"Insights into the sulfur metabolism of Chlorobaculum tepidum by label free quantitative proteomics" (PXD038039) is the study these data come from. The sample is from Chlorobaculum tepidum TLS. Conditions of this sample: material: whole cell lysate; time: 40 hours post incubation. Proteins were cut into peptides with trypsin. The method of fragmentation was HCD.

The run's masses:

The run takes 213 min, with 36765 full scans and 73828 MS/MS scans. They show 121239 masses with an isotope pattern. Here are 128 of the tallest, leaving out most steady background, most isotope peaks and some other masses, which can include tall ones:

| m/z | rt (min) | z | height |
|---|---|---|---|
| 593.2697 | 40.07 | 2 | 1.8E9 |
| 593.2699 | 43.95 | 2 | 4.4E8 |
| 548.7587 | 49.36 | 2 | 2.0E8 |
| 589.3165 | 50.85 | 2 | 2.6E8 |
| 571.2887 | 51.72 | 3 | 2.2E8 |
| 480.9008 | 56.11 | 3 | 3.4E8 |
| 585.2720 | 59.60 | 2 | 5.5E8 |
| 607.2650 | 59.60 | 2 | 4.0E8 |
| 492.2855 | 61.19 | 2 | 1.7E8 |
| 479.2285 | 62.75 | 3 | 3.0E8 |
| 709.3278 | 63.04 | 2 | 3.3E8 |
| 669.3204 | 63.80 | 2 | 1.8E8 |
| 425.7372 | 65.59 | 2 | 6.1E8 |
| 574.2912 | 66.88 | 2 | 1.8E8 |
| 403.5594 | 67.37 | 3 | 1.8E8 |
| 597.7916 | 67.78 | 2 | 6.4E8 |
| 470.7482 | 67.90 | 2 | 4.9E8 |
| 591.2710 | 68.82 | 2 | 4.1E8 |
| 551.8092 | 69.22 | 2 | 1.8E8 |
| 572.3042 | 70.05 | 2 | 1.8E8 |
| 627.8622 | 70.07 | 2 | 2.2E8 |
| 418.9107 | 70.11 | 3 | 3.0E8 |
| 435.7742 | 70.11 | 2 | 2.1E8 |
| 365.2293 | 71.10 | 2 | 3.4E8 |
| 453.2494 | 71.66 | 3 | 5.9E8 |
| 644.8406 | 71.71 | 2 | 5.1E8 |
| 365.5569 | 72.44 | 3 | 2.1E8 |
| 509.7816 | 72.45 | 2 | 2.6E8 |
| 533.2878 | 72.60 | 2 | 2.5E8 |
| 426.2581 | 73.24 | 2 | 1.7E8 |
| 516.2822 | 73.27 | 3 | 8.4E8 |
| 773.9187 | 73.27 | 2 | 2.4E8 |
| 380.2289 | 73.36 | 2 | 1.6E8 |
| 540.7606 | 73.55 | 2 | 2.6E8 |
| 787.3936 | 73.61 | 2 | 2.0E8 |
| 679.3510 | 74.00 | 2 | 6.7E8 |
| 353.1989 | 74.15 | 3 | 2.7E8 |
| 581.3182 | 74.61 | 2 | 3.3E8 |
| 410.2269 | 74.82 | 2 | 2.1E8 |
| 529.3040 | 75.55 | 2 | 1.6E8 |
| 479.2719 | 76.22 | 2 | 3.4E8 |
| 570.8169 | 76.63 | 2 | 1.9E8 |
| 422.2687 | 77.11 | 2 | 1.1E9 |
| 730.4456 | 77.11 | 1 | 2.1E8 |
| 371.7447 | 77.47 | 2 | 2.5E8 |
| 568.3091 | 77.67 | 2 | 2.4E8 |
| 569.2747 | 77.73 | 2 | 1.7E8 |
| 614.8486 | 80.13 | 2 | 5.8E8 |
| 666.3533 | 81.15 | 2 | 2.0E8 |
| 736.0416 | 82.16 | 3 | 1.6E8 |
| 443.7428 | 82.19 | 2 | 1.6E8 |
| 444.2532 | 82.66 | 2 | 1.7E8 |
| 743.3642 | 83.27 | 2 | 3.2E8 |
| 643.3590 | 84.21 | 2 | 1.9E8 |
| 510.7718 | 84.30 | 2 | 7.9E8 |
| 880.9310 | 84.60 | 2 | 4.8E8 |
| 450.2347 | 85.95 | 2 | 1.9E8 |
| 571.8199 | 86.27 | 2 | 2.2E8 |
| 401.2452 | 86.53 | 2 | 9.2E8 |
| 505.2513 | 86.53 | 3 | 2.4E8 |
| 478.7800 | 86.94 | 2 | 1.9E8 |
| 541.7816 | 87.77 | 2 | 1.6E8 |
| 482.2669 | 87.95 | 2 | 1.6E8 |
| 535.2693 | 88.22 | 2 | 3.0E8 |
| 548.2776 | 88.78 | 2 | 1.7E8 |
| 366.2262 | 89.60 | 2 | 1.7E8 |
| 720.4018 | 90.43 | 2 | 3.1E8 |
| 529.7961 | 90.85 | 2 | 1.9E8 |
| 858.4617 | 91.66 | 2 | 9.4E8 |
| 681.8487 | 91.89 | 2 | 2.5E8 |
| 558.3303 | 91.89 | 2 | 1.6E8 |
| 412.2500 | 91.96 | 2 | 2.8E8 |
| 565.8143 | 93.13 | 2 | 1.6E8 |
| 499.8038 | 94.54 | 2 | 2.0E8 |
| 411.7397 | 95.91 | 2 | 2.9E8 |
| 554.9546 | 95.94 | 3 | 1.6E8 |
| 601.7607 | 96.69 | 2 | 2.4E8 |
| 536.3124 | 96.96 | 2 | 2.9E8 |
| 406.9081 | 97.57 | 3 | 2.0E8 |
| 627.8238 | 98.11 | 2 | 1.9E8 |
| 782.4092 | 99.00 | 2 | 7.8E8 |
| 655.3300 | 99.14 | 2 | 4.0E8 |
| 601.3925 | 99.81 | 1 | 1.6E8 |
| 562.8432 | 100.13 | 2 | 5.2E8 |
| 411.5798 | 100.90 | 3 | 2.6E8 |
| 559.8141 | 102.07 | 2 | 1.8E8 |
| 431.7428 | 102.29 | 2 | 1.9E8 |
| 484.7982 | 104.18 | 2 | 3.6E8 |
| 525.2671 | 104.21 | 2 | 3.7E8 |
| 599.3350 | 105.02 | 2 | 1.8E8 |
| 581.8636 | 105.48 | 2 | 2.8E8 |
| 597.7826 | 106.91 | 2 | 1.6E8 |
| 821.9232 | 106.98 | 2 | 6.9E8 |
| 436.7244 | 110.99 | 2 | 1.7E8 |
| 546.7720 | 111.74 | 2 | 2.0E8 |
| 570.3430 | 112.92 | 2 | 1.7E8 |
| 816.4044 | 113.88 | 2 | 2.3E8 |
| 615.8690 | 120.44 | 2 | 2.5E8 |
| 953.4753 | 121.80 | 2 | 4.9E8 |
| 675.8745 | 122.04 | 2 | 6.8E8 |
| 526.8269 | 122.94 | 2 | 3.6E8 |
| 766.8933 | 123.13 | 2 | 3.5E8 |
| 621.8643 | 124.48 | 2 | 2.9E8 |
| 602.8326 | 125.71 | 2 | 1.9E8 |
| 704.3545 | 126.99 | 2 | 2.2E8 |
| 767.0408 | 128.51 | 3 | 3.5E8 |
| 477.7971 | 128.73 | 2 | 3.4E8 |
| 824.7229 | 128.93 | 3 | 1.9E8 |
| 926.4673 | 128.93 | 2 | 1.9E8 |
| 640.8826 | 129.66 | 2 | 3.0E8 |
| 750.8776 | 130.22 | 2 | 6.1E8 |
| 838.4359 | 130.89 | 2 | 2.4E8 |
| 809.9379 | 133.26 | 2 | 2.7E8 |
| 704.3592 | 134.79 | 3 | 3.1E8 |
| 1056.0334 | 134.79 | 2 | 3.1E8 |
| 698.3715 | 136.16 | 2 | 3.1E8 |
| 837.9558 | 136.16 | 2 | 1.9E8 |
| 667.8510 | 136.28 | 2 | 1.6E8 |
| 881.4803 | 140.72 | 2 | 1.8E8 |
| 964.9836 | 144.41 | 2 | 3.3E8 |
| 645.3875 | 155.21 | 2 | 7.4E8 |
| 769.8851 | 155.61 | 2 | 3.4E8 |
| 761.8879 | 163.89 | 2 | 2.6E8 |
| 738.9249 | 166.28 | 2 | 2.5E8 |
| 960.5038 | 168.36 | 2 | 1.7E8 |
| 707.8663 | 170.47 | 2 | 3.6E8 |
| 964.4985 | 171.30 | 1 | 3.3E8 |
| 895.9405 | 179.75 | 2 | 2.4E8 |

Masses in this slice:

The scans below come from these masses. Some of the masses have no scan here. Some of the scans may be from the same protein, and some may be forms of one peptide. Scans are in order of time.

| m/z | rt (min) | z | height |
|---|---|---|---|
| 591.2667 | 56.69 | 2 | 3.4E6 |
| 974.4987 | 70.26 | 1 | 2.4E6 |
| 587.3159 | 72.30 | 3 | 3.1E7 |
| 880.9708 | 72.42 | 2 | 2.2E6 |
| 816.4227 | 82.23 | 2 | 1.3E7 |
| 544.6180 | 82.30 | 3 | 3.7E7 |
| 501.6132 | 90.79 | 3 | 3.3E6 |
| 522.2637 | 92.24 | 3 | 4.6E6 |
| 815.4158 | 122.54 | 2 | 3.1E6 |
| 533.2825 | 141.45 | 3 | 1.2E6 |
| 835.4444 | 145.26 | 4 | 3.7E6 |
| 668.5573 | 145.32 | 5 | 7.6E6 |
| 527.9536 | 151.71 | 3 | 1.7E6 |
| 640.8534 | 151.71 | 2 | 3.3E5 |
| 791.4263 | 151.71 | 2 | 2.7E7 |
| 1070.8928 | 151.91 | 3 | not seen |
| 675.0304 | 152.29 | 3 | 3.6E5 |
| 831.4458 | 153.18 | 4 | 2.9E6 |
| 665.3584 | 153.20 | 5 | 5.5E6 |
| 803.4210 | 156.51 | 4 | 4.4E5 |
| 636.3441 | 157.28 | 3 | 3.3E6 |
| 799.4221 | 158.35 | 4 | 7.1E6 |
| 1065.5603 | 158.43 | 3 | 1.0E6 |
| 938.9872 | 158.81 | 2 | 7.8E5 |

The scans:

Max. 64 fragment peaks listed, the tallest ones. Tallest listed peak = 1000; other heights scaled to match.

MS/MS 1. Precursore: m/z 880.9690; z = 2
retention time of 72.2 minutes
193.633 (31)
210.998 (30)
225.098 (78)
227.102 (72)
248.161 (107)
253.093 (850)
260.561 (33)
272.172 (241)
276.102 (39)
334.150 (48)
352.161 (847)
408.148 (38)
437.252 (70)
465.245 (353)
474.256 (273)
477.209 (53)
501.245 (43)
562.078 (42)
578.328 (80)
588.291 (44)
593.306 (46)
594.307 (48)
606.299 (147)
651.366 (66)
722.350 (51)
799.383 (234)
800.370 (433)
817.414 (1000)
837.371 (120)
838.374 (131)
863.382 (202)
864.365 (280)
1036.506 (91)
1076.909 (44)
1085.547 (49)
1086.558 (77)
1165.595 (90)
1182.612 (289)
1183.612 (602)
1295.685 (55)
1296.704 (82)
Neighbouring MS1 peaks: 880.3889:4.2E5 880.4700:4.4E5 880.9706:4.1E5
Sequence: DHVIIPPANNVEDAKK as its M+1 isotope, 75%
Annotated peaks:
* 225.098 = a2
* 253.093 = b2
* 334.150 = b3-H2O
* 352.161 = b3
* 437.252 = a4
* 465.245 = b4
* 578.328 = b5
* 593.306 = internal PPANNV
* 594.307 = internal PPANNV iso1
* 1085.547 = y10
* 1086.558 = y10 iso1
* 1182.612 = y11
* 1183.612 = y11 iso1
* 1295.685 = y12

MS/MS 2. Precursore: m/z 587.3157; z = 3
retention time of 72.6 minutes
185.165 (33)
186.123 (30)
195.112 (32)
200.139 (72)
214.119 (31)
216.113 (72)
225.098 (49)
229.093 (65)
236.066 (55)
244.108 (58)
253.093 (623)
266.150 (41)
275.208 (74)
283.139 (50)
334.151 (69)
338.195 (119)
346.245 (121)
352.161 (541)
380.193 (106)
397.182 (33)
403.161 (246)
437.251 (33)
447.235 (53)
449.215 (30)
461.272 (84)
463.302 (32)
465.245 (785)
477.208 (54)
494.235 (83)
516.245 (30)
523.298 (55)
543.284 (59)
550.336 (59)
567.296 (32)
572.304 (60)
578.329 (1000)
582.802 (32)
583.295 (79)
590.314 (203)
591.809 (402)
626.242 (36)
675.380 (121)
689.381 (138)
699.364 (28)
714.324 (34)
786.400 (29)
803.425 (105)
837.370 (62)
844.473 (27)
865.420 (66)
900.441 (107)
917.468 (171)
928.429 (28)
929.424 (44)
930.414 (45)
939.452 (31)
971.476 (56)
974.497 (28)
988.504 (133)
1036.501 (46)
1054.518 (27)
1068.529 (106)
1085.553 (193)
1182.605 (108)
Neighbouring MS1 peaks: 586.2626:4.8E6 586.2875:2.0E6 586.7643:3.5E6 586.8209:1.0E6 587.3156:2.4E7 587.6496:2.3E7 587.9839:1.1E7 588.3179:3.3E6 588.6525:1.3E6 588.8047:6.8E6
Sequence: DHVIIPPANNVEDAKK, 99%
Annotated peaks:
* 186.123 = internal NV-CO
* 195.112 = internal PP
* 200.139 = internal AK
* 214.119 = internal NV
* 225.098 = a2
* 229.093 = internal NN
* 253.093 = b2
* 266.150 = internal PPA
* 275.208 = y2
* 283.139 = internal PAN
* 334.151 = b3-H2O
* 338.195 = b6++
* 346.245 = y3
* 352.161 = b3
* 380.193 = internal PPAN
* 397.182 = internal PANN
* 437.251 = a4
* 447.235 = b4-H2O
* 461.272 = y4
* 463.302 = internal HVII
* 465.245 = b4
* 494.235 = internal PPANN
* 543.284 = y10++
* 550.336 = a5
* 572.304 = y5-H2O
* 578.329 = b5
* 582.802 = y11-H2O++
* 583.295 = y11-NH3++
* 590.314 = y5
* 591.809 = y11++
* 675.380 = b6
* 689.381 = y6
* 786.400 = y7-NH3
* 803.425 = y7
* 900.441 = y8-NH3
* 917.468 = y8
* 971.476 = y9-NH3
* 988.504 = y9
* 1068.529 = y10-NH3
* 1085.553 = y10
* 1182.605 = y11

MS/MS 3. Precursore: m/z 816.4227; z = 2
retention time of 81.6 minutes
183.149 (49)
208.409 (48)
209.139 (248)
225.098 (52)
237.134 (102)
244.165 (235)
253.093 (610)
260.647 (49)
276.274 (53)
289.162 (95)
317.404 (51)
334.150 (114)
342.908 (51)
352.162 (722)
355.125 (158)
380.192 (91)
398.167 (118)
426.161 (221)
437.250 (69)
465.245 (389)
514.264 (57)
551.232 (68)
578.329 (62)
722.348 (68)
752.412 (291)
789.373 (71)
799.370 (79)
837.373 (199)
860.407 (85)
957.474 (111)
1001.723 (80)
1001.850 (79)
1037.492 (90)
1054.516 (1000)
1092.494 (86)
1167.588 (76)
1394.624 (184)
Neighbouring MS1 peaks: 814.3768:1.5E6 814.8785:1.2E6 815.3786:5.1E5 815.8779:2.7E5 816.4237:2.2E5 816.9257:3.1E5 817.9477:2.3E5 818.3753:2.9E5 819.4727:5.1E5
Compared with scan 2, this peptide measures about 128.09 Da lighter. Shared peaks include that scan's b2, b3, b4 and b5. Moved by the same mass: scan 2's y8 to 789.373 (y7 here), y9 to 860.407 (y8 here), y11 to 1054.516 (y10 here).
Sequence: DHVIIPPANNVEDAK, 99%
Annotated peaks:
* 209.139 = internal HV-CO
* 225.098 = a2
* 237.134 = internal HV
* 253.093 = b2
* 334.150 = b3-H2O
* 352.162 = b3
* 380.192 = internal PPAN
* 437.250 = a4
* 465.245 = b4
* 578.329 = b5
* 789.373 = y7
* 860.407 = y8
* 1037.492 = y10-NH3
* 1054.516 = y10

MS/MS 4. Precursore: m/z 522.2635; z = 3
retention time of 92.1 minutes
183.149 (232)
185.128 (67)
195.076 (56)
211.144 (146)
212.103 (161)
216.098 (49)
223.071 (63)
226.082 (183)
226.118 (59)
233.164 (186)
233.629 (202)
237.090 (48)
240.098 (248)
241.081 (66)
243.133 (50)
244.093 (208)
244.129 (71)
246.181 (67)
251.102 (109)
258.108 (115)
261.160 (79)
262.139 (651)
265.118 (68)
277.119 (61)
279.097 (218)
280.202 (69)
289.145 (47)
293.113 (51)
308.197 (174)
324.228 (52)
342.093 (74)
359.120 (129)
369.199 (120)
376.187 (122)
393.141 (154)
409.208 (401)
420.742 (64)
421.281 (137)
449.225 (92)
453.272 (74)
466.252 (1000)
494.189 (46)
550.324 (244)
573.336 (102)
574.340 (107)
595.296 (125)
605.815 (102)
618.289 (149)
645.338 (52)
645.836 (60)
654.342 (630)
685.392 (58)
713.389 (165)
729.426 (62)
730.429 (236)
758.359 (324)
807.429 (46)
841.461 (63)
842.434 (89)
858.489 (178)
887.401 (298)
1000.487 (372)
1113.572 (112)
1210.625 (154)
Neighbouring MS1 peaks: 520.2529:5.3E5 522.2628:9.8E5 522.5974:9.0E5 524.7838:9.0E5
Sequence: EQPPILEYEPGHR, 99%
Annotated peaks:
* 183.149 = internal PI-CO
* 211.144 = internal PI
* 226.118 = internal QP
* 233.629 = y4++
* 240.098 = b2-H2O
* 241.081 = b2-NH3
* 243.133 = internal LE
* 258.108 = b2
* 265.118 = internal EY-CO
* 289.145 = y5-H2O++
* 293.113 = internal EY
* 308.197 = internal PPI
* 324.228 = internal PIL
* 369.199 = y3
* 421.281 = internal PPIL
* 449.225 = y4-NH3
* 453.272 = internal PILE
* 466.252 = y4
* 550.324 = internal PPILE
* 595.296 = y5
* 605.815 = y10++
* 645.338 = y11-H2O++
* 645.836 = y11-H2O++ iso1
* 654.342 = y11++
* 713.389 = internal PPILEY
* 758.359 = y6
* 807.429 = b7
* 887.401 = y7
* 1000.487 = y8
* 1113.572 = y9
* 1210.625 = y10

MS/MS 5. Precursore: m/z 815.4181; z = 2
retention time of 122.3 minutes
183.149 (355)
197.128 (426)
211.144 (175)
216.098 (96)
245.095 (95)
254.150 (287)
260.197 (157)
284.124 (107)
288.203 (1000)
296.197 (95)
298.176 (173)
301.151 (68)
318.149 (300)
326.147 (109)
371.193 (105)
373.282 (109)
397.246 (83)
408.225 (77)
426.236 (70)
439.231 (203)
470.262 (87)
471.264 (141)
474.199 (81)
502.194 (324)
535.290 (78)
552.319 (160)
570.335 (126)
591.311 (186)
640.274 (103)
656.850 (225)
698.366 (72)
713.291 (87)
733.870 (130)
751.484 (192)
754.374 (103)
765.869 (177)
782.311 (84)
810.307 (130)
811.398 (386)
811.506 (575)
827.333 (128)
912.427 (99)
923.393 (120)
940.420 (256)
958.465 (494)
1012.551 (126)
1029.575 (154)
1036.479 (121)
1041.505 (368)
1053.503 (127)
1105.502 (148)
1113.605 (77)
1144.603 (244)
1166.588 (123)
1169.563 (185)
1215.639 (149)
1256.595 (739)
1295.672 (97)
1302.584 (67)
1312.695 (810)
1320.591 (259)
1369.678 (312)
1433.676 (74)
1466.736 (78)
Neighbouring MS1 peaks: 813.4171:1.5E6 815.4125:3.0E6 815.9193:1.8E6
Sequence: VAM(ox)PADW(diox)PNNLLIK, 90%
Annotated peaks:
* 254.150 = b3-CH4SO
* 260.197 = y2
* 284.124 = internal PAD
* 318.149 = b3
* 326.147 = internal PNN
* 373.282 = y3
* 439.231 = internal PNNL
* 502.194 = internal PADW(diox)
* 552.319 = internal PNNLL
* 656.850 = y11++
* 713.291 = internal PADW(diox)PN
* 811.506 = y7
* 1012.551 = y8-NH3
* 1029.575 = y8
* 1144.603 = y9
* 1215.639 = y10
* 1295.672 = y11-NH3
* 1312.695 = y11

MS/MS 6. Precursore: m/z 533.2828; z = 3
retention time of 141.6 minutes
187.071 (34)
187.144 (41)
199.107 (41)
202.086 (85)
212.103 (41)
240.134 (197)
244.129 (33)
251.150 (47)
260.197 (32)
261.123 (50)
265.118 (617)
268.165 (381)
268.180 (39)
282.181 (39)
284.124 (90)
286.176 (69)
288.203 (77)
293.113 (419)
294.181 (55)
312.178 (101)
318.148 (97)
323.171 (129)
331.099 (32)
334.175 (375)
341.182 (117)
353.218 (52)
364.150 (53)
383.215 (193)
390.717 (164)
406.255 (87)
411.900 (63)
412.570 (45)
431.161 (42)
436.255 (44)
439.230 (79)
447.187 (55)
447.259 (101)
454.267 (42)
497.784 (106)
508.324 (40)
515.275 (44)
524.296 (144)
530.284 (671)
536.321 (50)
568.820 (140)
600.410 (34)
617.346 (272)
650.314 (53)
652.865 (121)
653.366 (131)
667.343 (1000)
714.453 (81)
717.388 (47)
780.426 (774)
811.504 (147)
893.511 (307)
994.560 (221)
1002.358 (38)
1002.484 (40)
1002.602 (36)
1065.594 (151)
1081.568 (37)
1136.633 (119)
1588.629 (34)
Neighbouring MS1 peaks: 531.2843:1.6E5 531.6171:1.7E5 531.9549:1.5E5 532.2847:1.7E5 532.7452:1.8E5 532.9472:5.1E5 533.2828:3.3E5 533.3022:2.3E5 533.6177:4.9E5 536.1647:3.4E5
Compared with scan 5, the neutral mass is about 32.00 Da lighter. Recurring here: that scan's b3, y2 and y7.
Sequence: VAM(ox)PADWPNNLLIK, 90%
Annotated peaks:
* 187.144 = y3++
* 260.197 = y2
* 318.148 = b3
* 406.255 = y7++
* 600.410 = y5
* 714.453 = y6
* 811.504 = y7

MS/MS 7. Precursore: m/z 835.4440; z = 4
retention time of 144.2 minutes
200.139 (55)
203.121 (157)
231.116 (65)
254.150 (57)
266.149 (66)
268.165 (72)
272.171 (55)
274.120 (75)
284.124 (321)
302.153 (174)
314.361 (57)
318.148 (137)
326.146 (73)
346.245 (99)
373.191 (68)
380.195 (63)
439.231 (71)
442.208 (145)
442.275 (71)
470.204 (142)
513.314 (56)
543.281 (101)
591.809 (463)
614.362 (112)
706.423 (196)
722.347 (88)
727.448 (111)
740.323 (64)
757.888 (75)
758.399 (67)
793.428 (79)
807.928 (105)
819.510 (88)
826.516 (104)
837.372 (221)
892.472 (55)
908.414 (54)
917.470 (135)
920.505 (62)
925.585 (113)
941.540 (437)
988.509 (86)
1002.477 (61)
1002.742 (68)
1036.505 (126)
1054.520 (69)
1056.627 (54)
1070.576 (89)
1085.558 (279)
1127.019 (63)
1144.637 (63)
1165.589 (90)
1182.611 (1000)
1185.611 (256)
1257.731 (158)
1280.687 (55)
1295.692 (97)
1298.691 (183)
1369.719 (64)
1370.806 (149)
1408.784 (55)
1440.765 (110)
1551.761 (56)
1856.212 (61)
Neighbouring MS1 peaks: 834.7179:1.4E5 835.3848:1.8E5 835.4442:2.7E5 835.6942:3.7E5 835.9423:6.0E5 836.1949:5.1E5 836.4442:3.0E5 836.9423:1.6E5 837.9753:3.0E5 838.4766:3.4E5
Compared with scan 2, the neutral mass is about 1578.82 Da heavier. Shared peaks include that scan's y3, y8, y9, y10, y10++, y11 and y11++.
Sequence: VAM(ox)PADWPNNLLIKDHVIIPPANNVEDAKK, 90%
Annotated peaks:
* 254.150 = b3-CH4SO
* 266.149 = internal PPA
* 284.124 = internal PAD
* 318.148 = b3
* 326.146 = internal PNN
* 346.245 = y3
* 380.195 = internal PPAN
* 439.231 = internal PNNL
* 470.204 = internal PADW
* 543.281 = y10++
* 591.809 = y11++
* 917.470 = y8
* 988.509 = y9
* 1070.576 = b19-NH3++
* 1085.558 = y10
* 1165.589 = y11-NH3
* 1182.611 = y11
* 1295.692 = y12
* 1408.784 = y13
Further peaks fit a co-eluting peptide: MVAALDEPLESNLLR/2 at m/z 835.94, with b2 231.116, b3 302.153, b4 373.191, y8 941.540, y10 1185.611, y11 1298.691, y13 1440.765

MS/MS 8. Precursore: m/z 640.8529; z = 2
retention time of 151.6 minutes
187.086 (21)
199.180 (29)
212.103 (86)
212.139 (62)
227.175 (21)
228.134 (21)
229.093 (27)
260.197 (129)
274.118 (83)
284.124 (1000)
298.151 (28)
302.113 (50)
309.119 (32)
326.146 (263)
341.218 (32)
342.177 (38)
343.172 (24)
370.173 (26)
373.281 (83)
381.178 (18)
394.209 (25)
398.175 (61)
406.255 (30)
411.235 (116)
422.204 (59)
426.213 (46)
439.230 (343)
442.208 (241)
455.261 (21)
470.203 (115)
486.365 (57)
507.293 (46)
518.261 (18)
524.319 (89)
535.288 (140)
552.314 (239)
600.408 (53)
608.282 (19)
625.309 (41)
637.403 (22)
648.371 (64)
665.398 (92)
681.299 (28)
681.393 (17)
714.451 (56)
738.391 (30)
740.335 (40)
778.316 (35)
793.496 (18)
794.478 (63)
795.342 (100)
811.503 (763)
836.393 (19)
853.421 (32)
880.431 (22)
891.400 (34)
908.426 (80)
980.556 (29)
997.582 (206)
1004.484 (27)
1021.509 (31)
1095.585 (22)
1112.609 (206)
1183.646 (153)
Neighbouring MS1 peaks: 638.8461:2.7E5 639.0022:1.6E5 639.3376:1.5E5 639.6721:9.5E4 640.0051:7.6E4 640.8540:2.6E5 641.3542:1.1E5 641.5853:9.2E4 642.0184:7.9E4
Compared with scan 6, this peptide measures about 317.14 Da lighter. The peaks in common include that scan's y2, y5, y6, y7 and y7++.
Sequence: PADWPNNLLIK, 99%
Annotated peaks:
* 199.180 = internal LL-CO
* 212.103 = internal PN
* 227.175 = internal LL
* 228.134 = internal NL
* 229.093 = internal NN
* 260.197 = y2
* 274.118 = internal DW-CO
* 284.124 = b3
* 302.113 = internal DW
* 326.146 = internal PNN
* 341.218 = internal NLL
* 342.177 = internal NNL
* 373.281 = y3
* 406.255 = y7++
* 439.230 = internal PNNL
* 442.208 = a4
* 455.261 = internal NNLL
* 470.203 = b4
* 486.365 = y4
* 552.314 = internal PNNLL
* 600.408 = y5
* 665.398 = internal PNNLLI
* 681.299 = b6
* 714.451 = y6
* 778.316 = b7-NH3
* 794.478 = y7-NH3
* 795.342 = b7
* 811.503 = y7
* 880.431 = a8
* 891.400 = b8-NH3
* 908.426 = b8
* 980.556 = y8-NH3
* 997.582 = y8
* 1004.484 = b9-NH3
* 1021.509 = b9
* 1095.585 = y9-NH3
* 1112.609 = y9
* 1183.646 = y10

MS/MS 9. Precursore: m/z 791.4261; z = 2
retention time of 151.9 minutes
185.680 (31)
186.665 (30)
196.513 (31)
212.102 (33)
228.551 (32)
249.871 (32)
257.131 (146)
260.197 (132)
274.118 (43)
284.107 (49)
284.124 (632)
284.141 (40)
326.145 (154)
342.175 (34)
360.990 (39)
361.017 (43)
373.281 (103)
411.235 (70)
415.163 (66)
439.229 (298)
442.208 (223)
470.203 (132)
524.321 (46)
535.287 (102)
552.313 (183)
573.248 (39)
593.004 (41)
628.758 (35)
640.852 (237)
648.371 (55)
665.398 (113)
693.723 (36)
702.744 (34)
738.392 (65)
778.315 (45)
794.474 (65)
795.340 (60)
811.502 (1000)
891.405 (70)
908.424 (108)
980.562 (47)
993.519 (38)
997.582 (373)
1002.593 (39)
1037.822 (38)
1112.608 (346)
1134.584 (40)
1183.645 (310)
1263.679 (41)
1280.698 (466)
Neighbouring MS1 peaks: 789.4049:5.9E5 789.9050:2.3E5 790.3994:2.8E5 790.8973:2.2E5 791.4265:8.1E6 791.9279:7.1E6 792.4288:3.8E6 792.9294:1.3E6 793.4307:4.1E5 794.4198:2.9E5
Against scan 8, this peptide measures about 301.15 Da heavier. The two peak together, so the shorter may have broken off the longer in the ion source. Recurring here: scan 8's y2, y3, y7, y8, y9 and y10.
Sequence: VAMPADWPNNLLIK, 99%
Annotated peaks:
* 212.102 = internal PN
* 260.197 = y2
* 284.124 = internal PAD
* 284.141 = b3-H2O
* 326.145 = internal PNN
* 342.175 = internal NNL
* 373.281 = y3
* 415.163 = internal MPAD
* 439.229 = internal PNNL
* 470.203 = internal PADW
* 552.313 = internal PNNLL
* 640.852 = y11++
* 665.398 = internal PNNLLI
* 794.474 = y7-NH3
* 811.502 = y7
* 980.562 = y8-NH3
* 997.582 = y8
* 1112.608 = y9
* 1183.645 = y10
* 1263.679 = y11-NH3
* 1280.698 = y11

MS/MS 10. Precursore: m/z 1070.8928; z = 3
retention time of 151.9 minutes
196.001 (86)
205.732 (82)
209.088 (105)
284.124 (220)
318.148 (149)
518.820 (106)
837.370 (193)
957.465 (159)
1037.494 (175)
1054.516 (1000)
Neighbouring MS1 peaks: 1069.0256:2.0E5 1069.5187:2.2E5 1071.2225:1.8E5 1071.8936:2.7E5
Relative to scan 7, this peptide measures about 128.09 Da lighter. Shared peaks include scan 7's b3. Shifted by that mass: that scan's y10 to 957.465 (y9 here), y11 to 1054.516 (y10 here).
Sequence: VAM(ox)PADWPNNLLIKDHVIIPPANNVEDAK, 60%
Annotated peaks:
* 284.124 = internal PAD
* 318.148 = b3
* 957.465 = y9
* 1037.494 = y10-NH3
* 1054.516 = y10

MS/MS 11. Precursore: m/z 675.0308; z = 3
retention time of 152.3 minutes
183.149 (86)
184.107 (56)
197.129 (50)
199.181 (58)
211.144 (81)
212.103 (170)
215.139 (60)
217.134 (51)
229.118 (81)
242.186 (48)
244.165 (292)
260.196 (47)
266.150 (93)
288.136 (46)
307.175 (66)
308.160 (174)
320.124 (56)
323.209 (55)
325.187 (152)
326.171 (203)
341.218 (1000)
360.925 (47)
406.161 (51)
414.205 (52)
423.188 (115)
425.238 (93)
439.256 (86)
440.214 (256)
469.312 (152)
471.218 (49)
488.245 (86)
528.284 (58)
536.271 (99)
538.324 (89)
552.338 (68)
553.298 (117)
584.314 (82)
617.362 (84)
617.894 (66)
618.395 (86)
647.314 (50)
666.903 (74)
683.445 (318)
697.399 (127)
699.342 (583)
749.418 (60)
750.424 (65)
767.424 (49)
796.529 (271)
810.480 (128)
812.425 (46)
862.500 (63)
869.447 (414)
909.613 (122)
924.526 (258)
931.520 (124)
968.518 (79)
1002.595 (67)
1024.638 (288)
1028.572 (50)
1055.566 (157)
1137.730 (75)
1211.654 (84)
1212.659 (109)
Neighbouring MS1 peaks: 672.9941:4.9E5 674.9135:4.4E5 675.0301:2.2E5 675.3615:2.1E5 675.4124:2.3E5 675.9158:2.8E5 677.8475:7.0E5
Sequence: RQAVELLNMVGIPNPSER, 99%
Annotated peaks:
* 288.136 = internal MVG
* 325.187 = internal IPN
* 341.218 = internal LLN
* 471.218 = y4-NH3
* 488.245 = y4
* 528.284 = b9++
* 584.314 = b5
* 697.399 = b6
* 699.342 = y6
* 810.480 = b7
* 812.425 = y7
* 869.447 = y8
* 924.526 = b8
* 968.518 = y9
* 1055.566 = b9
* 1211.654 = b11
* 1212.659 = b11 iso1

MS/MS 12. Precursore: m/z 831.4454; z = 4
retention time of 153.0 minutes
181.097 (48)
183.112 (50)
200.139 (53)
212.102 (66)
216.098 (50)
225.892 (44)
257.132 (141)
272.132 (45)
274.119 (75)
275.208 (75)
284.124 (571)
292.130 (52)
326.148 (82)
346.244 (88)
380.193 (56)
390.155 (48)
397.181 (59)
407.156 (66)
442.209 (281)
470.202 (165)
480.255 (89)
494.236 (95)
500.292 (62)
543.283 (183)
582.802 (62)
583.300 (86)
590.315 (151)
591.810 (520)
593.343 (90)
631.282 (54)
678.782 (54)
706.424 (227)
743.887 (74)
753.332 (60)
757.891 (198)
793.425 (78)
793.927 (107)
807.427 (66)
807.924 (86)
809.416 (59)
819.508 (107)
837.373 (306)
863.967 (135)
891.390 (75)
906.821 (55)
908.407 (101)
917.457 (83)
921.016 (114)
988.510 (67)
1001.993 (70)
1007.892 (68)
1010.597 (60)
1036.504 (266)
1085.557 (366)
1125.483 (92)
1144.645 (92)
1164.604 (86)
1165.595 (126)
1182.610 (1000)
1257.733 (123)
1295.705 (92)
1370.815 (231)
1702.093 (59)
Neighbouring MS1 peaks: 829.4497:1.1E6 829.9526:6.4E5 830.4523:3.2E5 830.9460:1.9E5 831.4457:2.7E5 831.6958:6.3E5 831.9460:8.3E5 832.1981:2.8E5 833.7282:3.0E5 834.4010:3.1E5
Against scan 7, the neutral mass is about 15.99 Da lighter. Shared peaks include scan 7's y3, y9, y10, y10++, y11, y11++ and y12.
Sequence: VAMPADWPNNLLIKDHVIIPPANNVEDAKK, 90%
Annotated peaks:
* 275.208 = y2
* 284.124 = internal PAD
* 326.148 = internal PNN
* 346.244 = y3
* 380.193 = internal PPAN
* 397.181 = internal PANN
* 470.202 = internal PADW
* 480.255 = internal KDHV
* 494.236 = internal PPANN
* 543.283 = y10++
* 582.802 = y11-H2O++
* 583.300 = y11-NH3++
* 590.315 = y5
* 591.810 = y11++
* 753.332 = b7-H2O
* 988.510 = y9
* 1085.557 = y10
* 1164.604 = y11-H2O
* 1165.595 = y11-NH3
* 1182.610 = y11
* 1295.705 = y12

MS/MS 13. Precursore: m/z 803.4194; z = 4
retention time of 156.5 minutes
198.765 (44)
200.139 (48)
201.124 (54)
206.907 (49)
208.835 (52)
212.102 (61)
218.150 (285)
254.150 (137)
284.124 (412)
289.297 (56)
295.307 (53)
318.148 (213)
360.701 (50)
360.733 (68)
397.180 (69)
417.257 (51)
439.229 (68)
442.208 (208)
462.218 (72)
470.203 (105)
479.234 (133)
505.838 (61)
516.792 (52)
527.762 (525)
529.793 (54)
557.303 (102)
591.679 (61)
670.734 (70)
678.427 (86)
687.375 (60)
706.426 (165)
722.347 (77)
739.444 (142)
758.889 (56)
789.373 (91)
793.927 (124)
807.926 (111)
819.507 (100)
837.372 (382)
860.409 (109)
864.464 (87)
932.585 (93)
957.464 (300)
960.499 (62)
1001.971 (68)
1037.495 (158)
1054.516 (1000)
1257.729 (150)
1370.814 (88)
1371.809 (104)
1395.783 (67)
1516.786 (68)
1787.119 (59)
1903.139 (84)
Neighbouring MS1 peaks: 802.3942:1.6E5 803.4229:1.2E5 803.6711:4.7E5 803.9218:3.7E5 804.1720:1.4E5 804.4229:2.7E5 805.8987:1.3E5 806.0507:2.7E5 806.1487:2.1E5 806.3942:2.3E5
Relative to scan 7, the neutral mass is about 128.10 Da lighter. Recurring here: scan 7's b3. Moved by the same mass, divided by the ion's charge: that scan's y3 to 218.150 (y2 here), y8 to 789.373 (y7 here), y9 to 860.409 (y8 here), y10 to 957.464 (y9 here), y10++ to 479.234 (y9++ here).
Sequence: VAM(ox)PADWPNNLLIKDHVIIPPANNVEDAK, 90%
Annotated peaks:
* 200.139 = y2-H2O
* 201.124 = y2-NH3
* 212.102 = internal PN
* 218.150 = y2
* 254.150 = b3-CH4SO
* 284.124 = internal PAD
* 318.148 = b3
* 397.180 = internal PANN
* 439.229 = internal PNNL
* 462.218 = y4
* 470.203 = internal PADW
* 479.234 = y9++
* 527.762 = y10++
* 789.373 = y7
* 860.409 = y8
* 957.464 = y9
* 1037.495 = y10-NH3
* 1054.516 = y10

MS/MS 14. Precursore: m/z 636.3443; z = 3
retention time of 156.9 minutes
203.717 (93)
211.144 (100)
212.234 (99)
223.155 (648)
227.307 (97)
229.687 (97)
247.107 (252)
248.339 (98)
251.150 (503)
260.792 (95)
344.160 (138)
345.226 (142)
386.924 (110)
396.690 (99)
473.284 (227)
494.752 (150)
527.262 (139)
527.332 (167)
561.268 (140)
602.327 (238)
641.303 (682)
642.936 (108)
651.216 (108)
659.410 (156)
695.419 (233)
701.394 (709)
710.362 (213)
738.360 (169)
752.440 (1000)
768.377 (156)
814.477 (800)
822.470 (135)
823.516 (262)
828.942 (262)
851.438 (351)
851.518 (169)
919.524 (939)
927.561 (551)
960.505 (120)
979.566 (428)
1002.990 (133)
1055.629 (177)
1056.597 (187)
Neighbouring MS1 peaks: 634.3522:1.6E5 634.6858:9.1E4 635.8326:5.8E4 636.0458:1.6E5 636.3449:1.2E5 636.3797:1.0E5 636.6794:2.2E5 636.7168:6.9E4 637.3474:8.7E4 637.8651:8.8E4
Sequence: HIFENPLHPYTQGLLK, 99%
Annotated peaks:
* 223.155 = a2
* 251.150 = b2
* 494.752 = b8++
* 527.262 = b4
* 641.303 = b5
* 659.410 = y6
* 710.362 = a6
* 738.360 = b6
* 822.470 = y7
* 828.942 = y14++
* 851.438 = b7
* 919.524 = y8
* 1056.597 = y9

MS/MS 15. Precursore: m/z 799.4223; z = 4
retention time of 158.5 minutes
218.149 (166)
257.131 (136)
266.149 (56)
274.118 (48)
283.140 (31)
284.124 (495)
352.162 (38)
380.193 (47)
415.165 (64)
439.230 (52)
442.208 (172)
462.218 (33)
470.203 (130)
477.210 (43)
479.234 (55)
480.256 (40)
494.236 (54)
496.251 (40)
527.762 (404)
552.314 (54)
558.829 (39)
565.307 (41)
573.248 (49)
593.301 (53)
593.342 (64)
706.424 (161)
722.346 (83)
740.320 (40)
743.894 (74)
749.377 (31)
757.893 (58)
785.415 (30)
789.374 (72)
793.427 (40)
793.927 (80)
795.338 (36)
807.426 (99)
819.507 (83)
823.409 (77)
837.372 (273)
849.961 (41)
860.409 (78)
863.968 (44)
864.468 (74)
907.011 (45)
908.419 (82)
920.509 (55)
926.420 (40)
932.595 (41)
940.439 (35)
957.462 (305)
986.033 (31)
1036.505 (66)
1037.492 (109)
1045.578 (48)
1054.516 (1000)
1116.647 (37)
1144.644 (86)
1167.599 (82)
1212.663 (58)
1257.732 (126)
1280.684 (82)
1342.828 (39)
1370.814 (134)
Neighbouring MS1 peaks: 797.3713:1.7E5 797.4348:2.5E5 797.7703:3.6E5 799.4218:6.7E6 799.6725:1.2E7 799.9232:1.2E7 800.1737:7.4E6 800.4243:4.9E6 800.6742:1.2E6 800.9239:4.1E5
Relative to scan 13, this peptide measures about 15.99 Da lighter. Shared peaks include that scan's y2, y4, y7, y8, y9, y9++, y10 and y10++.
Sequence: VAMPADWPNNLLIKDHVIIPPANNVEDAK, 90%
Annotated peaks:
* 218.149 = y2
* 266.149 = internal PPA
* 283.140 = internal PAN
* 284.124 = internal PAD
* 352.162 = internal DHV
* 380.193 = internal PPAN
* 415.165 = internal MPAD
* 439.230 = internal PNNL
* 462.218 = y4
* 470.203 = internal PADW
* 479.234 = y9++
* 480.256 = internal KDHV
* 494.236 = internal PPANN
* 496.251 = internal PANNV
* 527.762 = y10++
* 552.314 = internal PNNLL
* 593.301 = internal PPANNV
* 789.374 = y7
* 860.409 = y8
* 940.439 = y9-NH3
* 957.462 = y9
* 1036.505 = y10-H2O
* 1037.492 = y10-NH3
* 1054.516 = y10
* 1167.599 = y11
* 1212.663 = y22++
* 1280.684 = y12

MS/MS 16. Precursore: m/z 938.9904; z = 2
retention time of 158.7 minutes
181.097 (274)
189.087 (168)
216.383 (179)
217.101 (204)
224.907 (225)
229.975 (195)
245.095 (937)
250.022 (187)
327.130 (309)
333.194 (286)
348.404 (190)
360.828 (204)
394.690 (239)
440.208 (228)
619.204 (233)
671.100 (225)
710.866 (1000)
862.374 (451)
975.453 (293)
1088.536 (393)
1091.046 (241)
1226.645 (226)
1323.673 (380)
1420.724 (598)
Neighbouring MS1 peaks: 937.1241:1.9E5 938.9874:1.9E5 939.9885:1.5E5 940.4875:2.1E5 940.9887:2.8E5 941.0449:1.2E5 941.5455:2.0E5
Sequence: LVPM(ox)PPGYFAGGDILWK, 60%
Annotated peaks:
* 333.194 = y2
* 710.866 = y13++
* 1323.673 = y12
* 1420.724 = y13

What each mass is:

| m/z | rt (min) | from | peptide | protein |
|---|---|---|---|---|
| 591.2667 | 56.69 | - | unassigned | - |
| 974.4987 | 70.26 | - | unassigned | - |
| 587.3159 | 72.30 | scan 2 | DHVIIPPANNVEDAKK | CT1747 |
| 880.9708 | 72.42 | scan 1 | DHVIIPPANNVEDAKK as its M+1 isotope (uncertain) | CT1747, if the peptide is right |
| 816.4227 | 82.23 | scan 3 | DHVIIPPANNVEDAK | CT1747 |
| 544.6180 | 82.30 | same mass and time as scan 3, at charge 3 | DHVIIPPANNVEDAK | CT1747 |
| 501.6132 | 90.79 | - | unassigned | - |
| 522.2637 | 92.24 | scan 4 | EQPPILEYEPGHR | Peptide ABC transporter, ATP-binding protein (Q8KEN2) |
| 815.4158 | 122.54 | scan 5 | VAM(ox)PADW(diox)PNNLLIK | CT1747 |
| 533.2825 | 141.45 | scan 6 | VAM(ox)PADWPNNLLIK | CT1747 |
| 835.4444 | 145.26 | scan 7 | VAM(ox)PADWPNNLLIKDHVIIPPANNVEDAKK | CT1747 |
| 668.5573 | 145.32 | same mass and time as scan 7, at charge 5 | VAM(ox)PADWPNNLLIKDHVIIPPANNVEDAKK | CT1747 |
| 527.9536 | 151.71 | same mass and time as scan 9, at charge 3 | VAMPADWPNNLLIK | CT1747 |
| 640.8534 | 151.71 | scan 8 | PADWPNNLLIK | CT1747 |
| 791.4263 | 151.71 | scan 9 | VAMPADWPNNLLIK | CT1747 |
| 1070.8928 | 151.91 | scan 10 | VAM(ox)PADWPNNLLIKDHVIIPPANNVEDAK (uncertain) | CT1747, if the peptide is right |
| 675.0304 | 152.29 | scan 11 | RQAVELLNMVGIPNPSER | Peptide ABC transporter, ATP-binding protein (Q8KEN2) |
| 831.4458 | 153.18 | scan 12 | VAMPADWPNNLLIKDHVIIPPANNVEDAKK | CT1747 |
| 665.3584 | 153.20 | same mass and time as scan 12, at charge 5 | VAMPADWPNNLLIKDHVIIPPANNVEDAKK | CT1747 |
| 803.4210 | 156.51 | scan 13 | VAM(ox)PADWPNNLLIKDHVIIPPANNVEDAK | CT1747 |
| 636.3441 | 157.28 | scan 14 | HIFENPLHPYTQGLLK | Peptide ABC transporter, ATP-binding protein (Q8KEN2) |
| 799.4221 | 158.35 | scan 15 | VAMPADWPNNLLIKDHVIIPPANNVEDAK | CT1747 |
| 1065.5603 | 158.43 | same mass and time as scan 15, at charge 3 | VAMPADWPNNLLIKDHVIIPPANNVEDAK | CT1747 |
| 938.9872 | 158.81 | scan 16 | LVPM(ox)PPGYFAGGDILWK (uncertain) | Peptide ABC transporter, ATP-binding protein (Q8KEN2), if the peptide is right |

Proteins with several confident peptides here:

- Scans 2, 3, 5, 6, 7, 8, 9, 12, 13 and 15: 6 peptides of Peroxiredoxin (CT1747, Q8KBN8). These scans cover residues 162-191 of its 211 residues. Scans 1 and 10 may belong here too.
- Scans 4, 11 and 14: 3 peptides of Peptide ABC transporter, ATP-binding protein (CT0655, Q8KEN2). These scans cover residues 131-148, 242-257 and 302-314 of its 321 residues. Scan 16 may belong here too.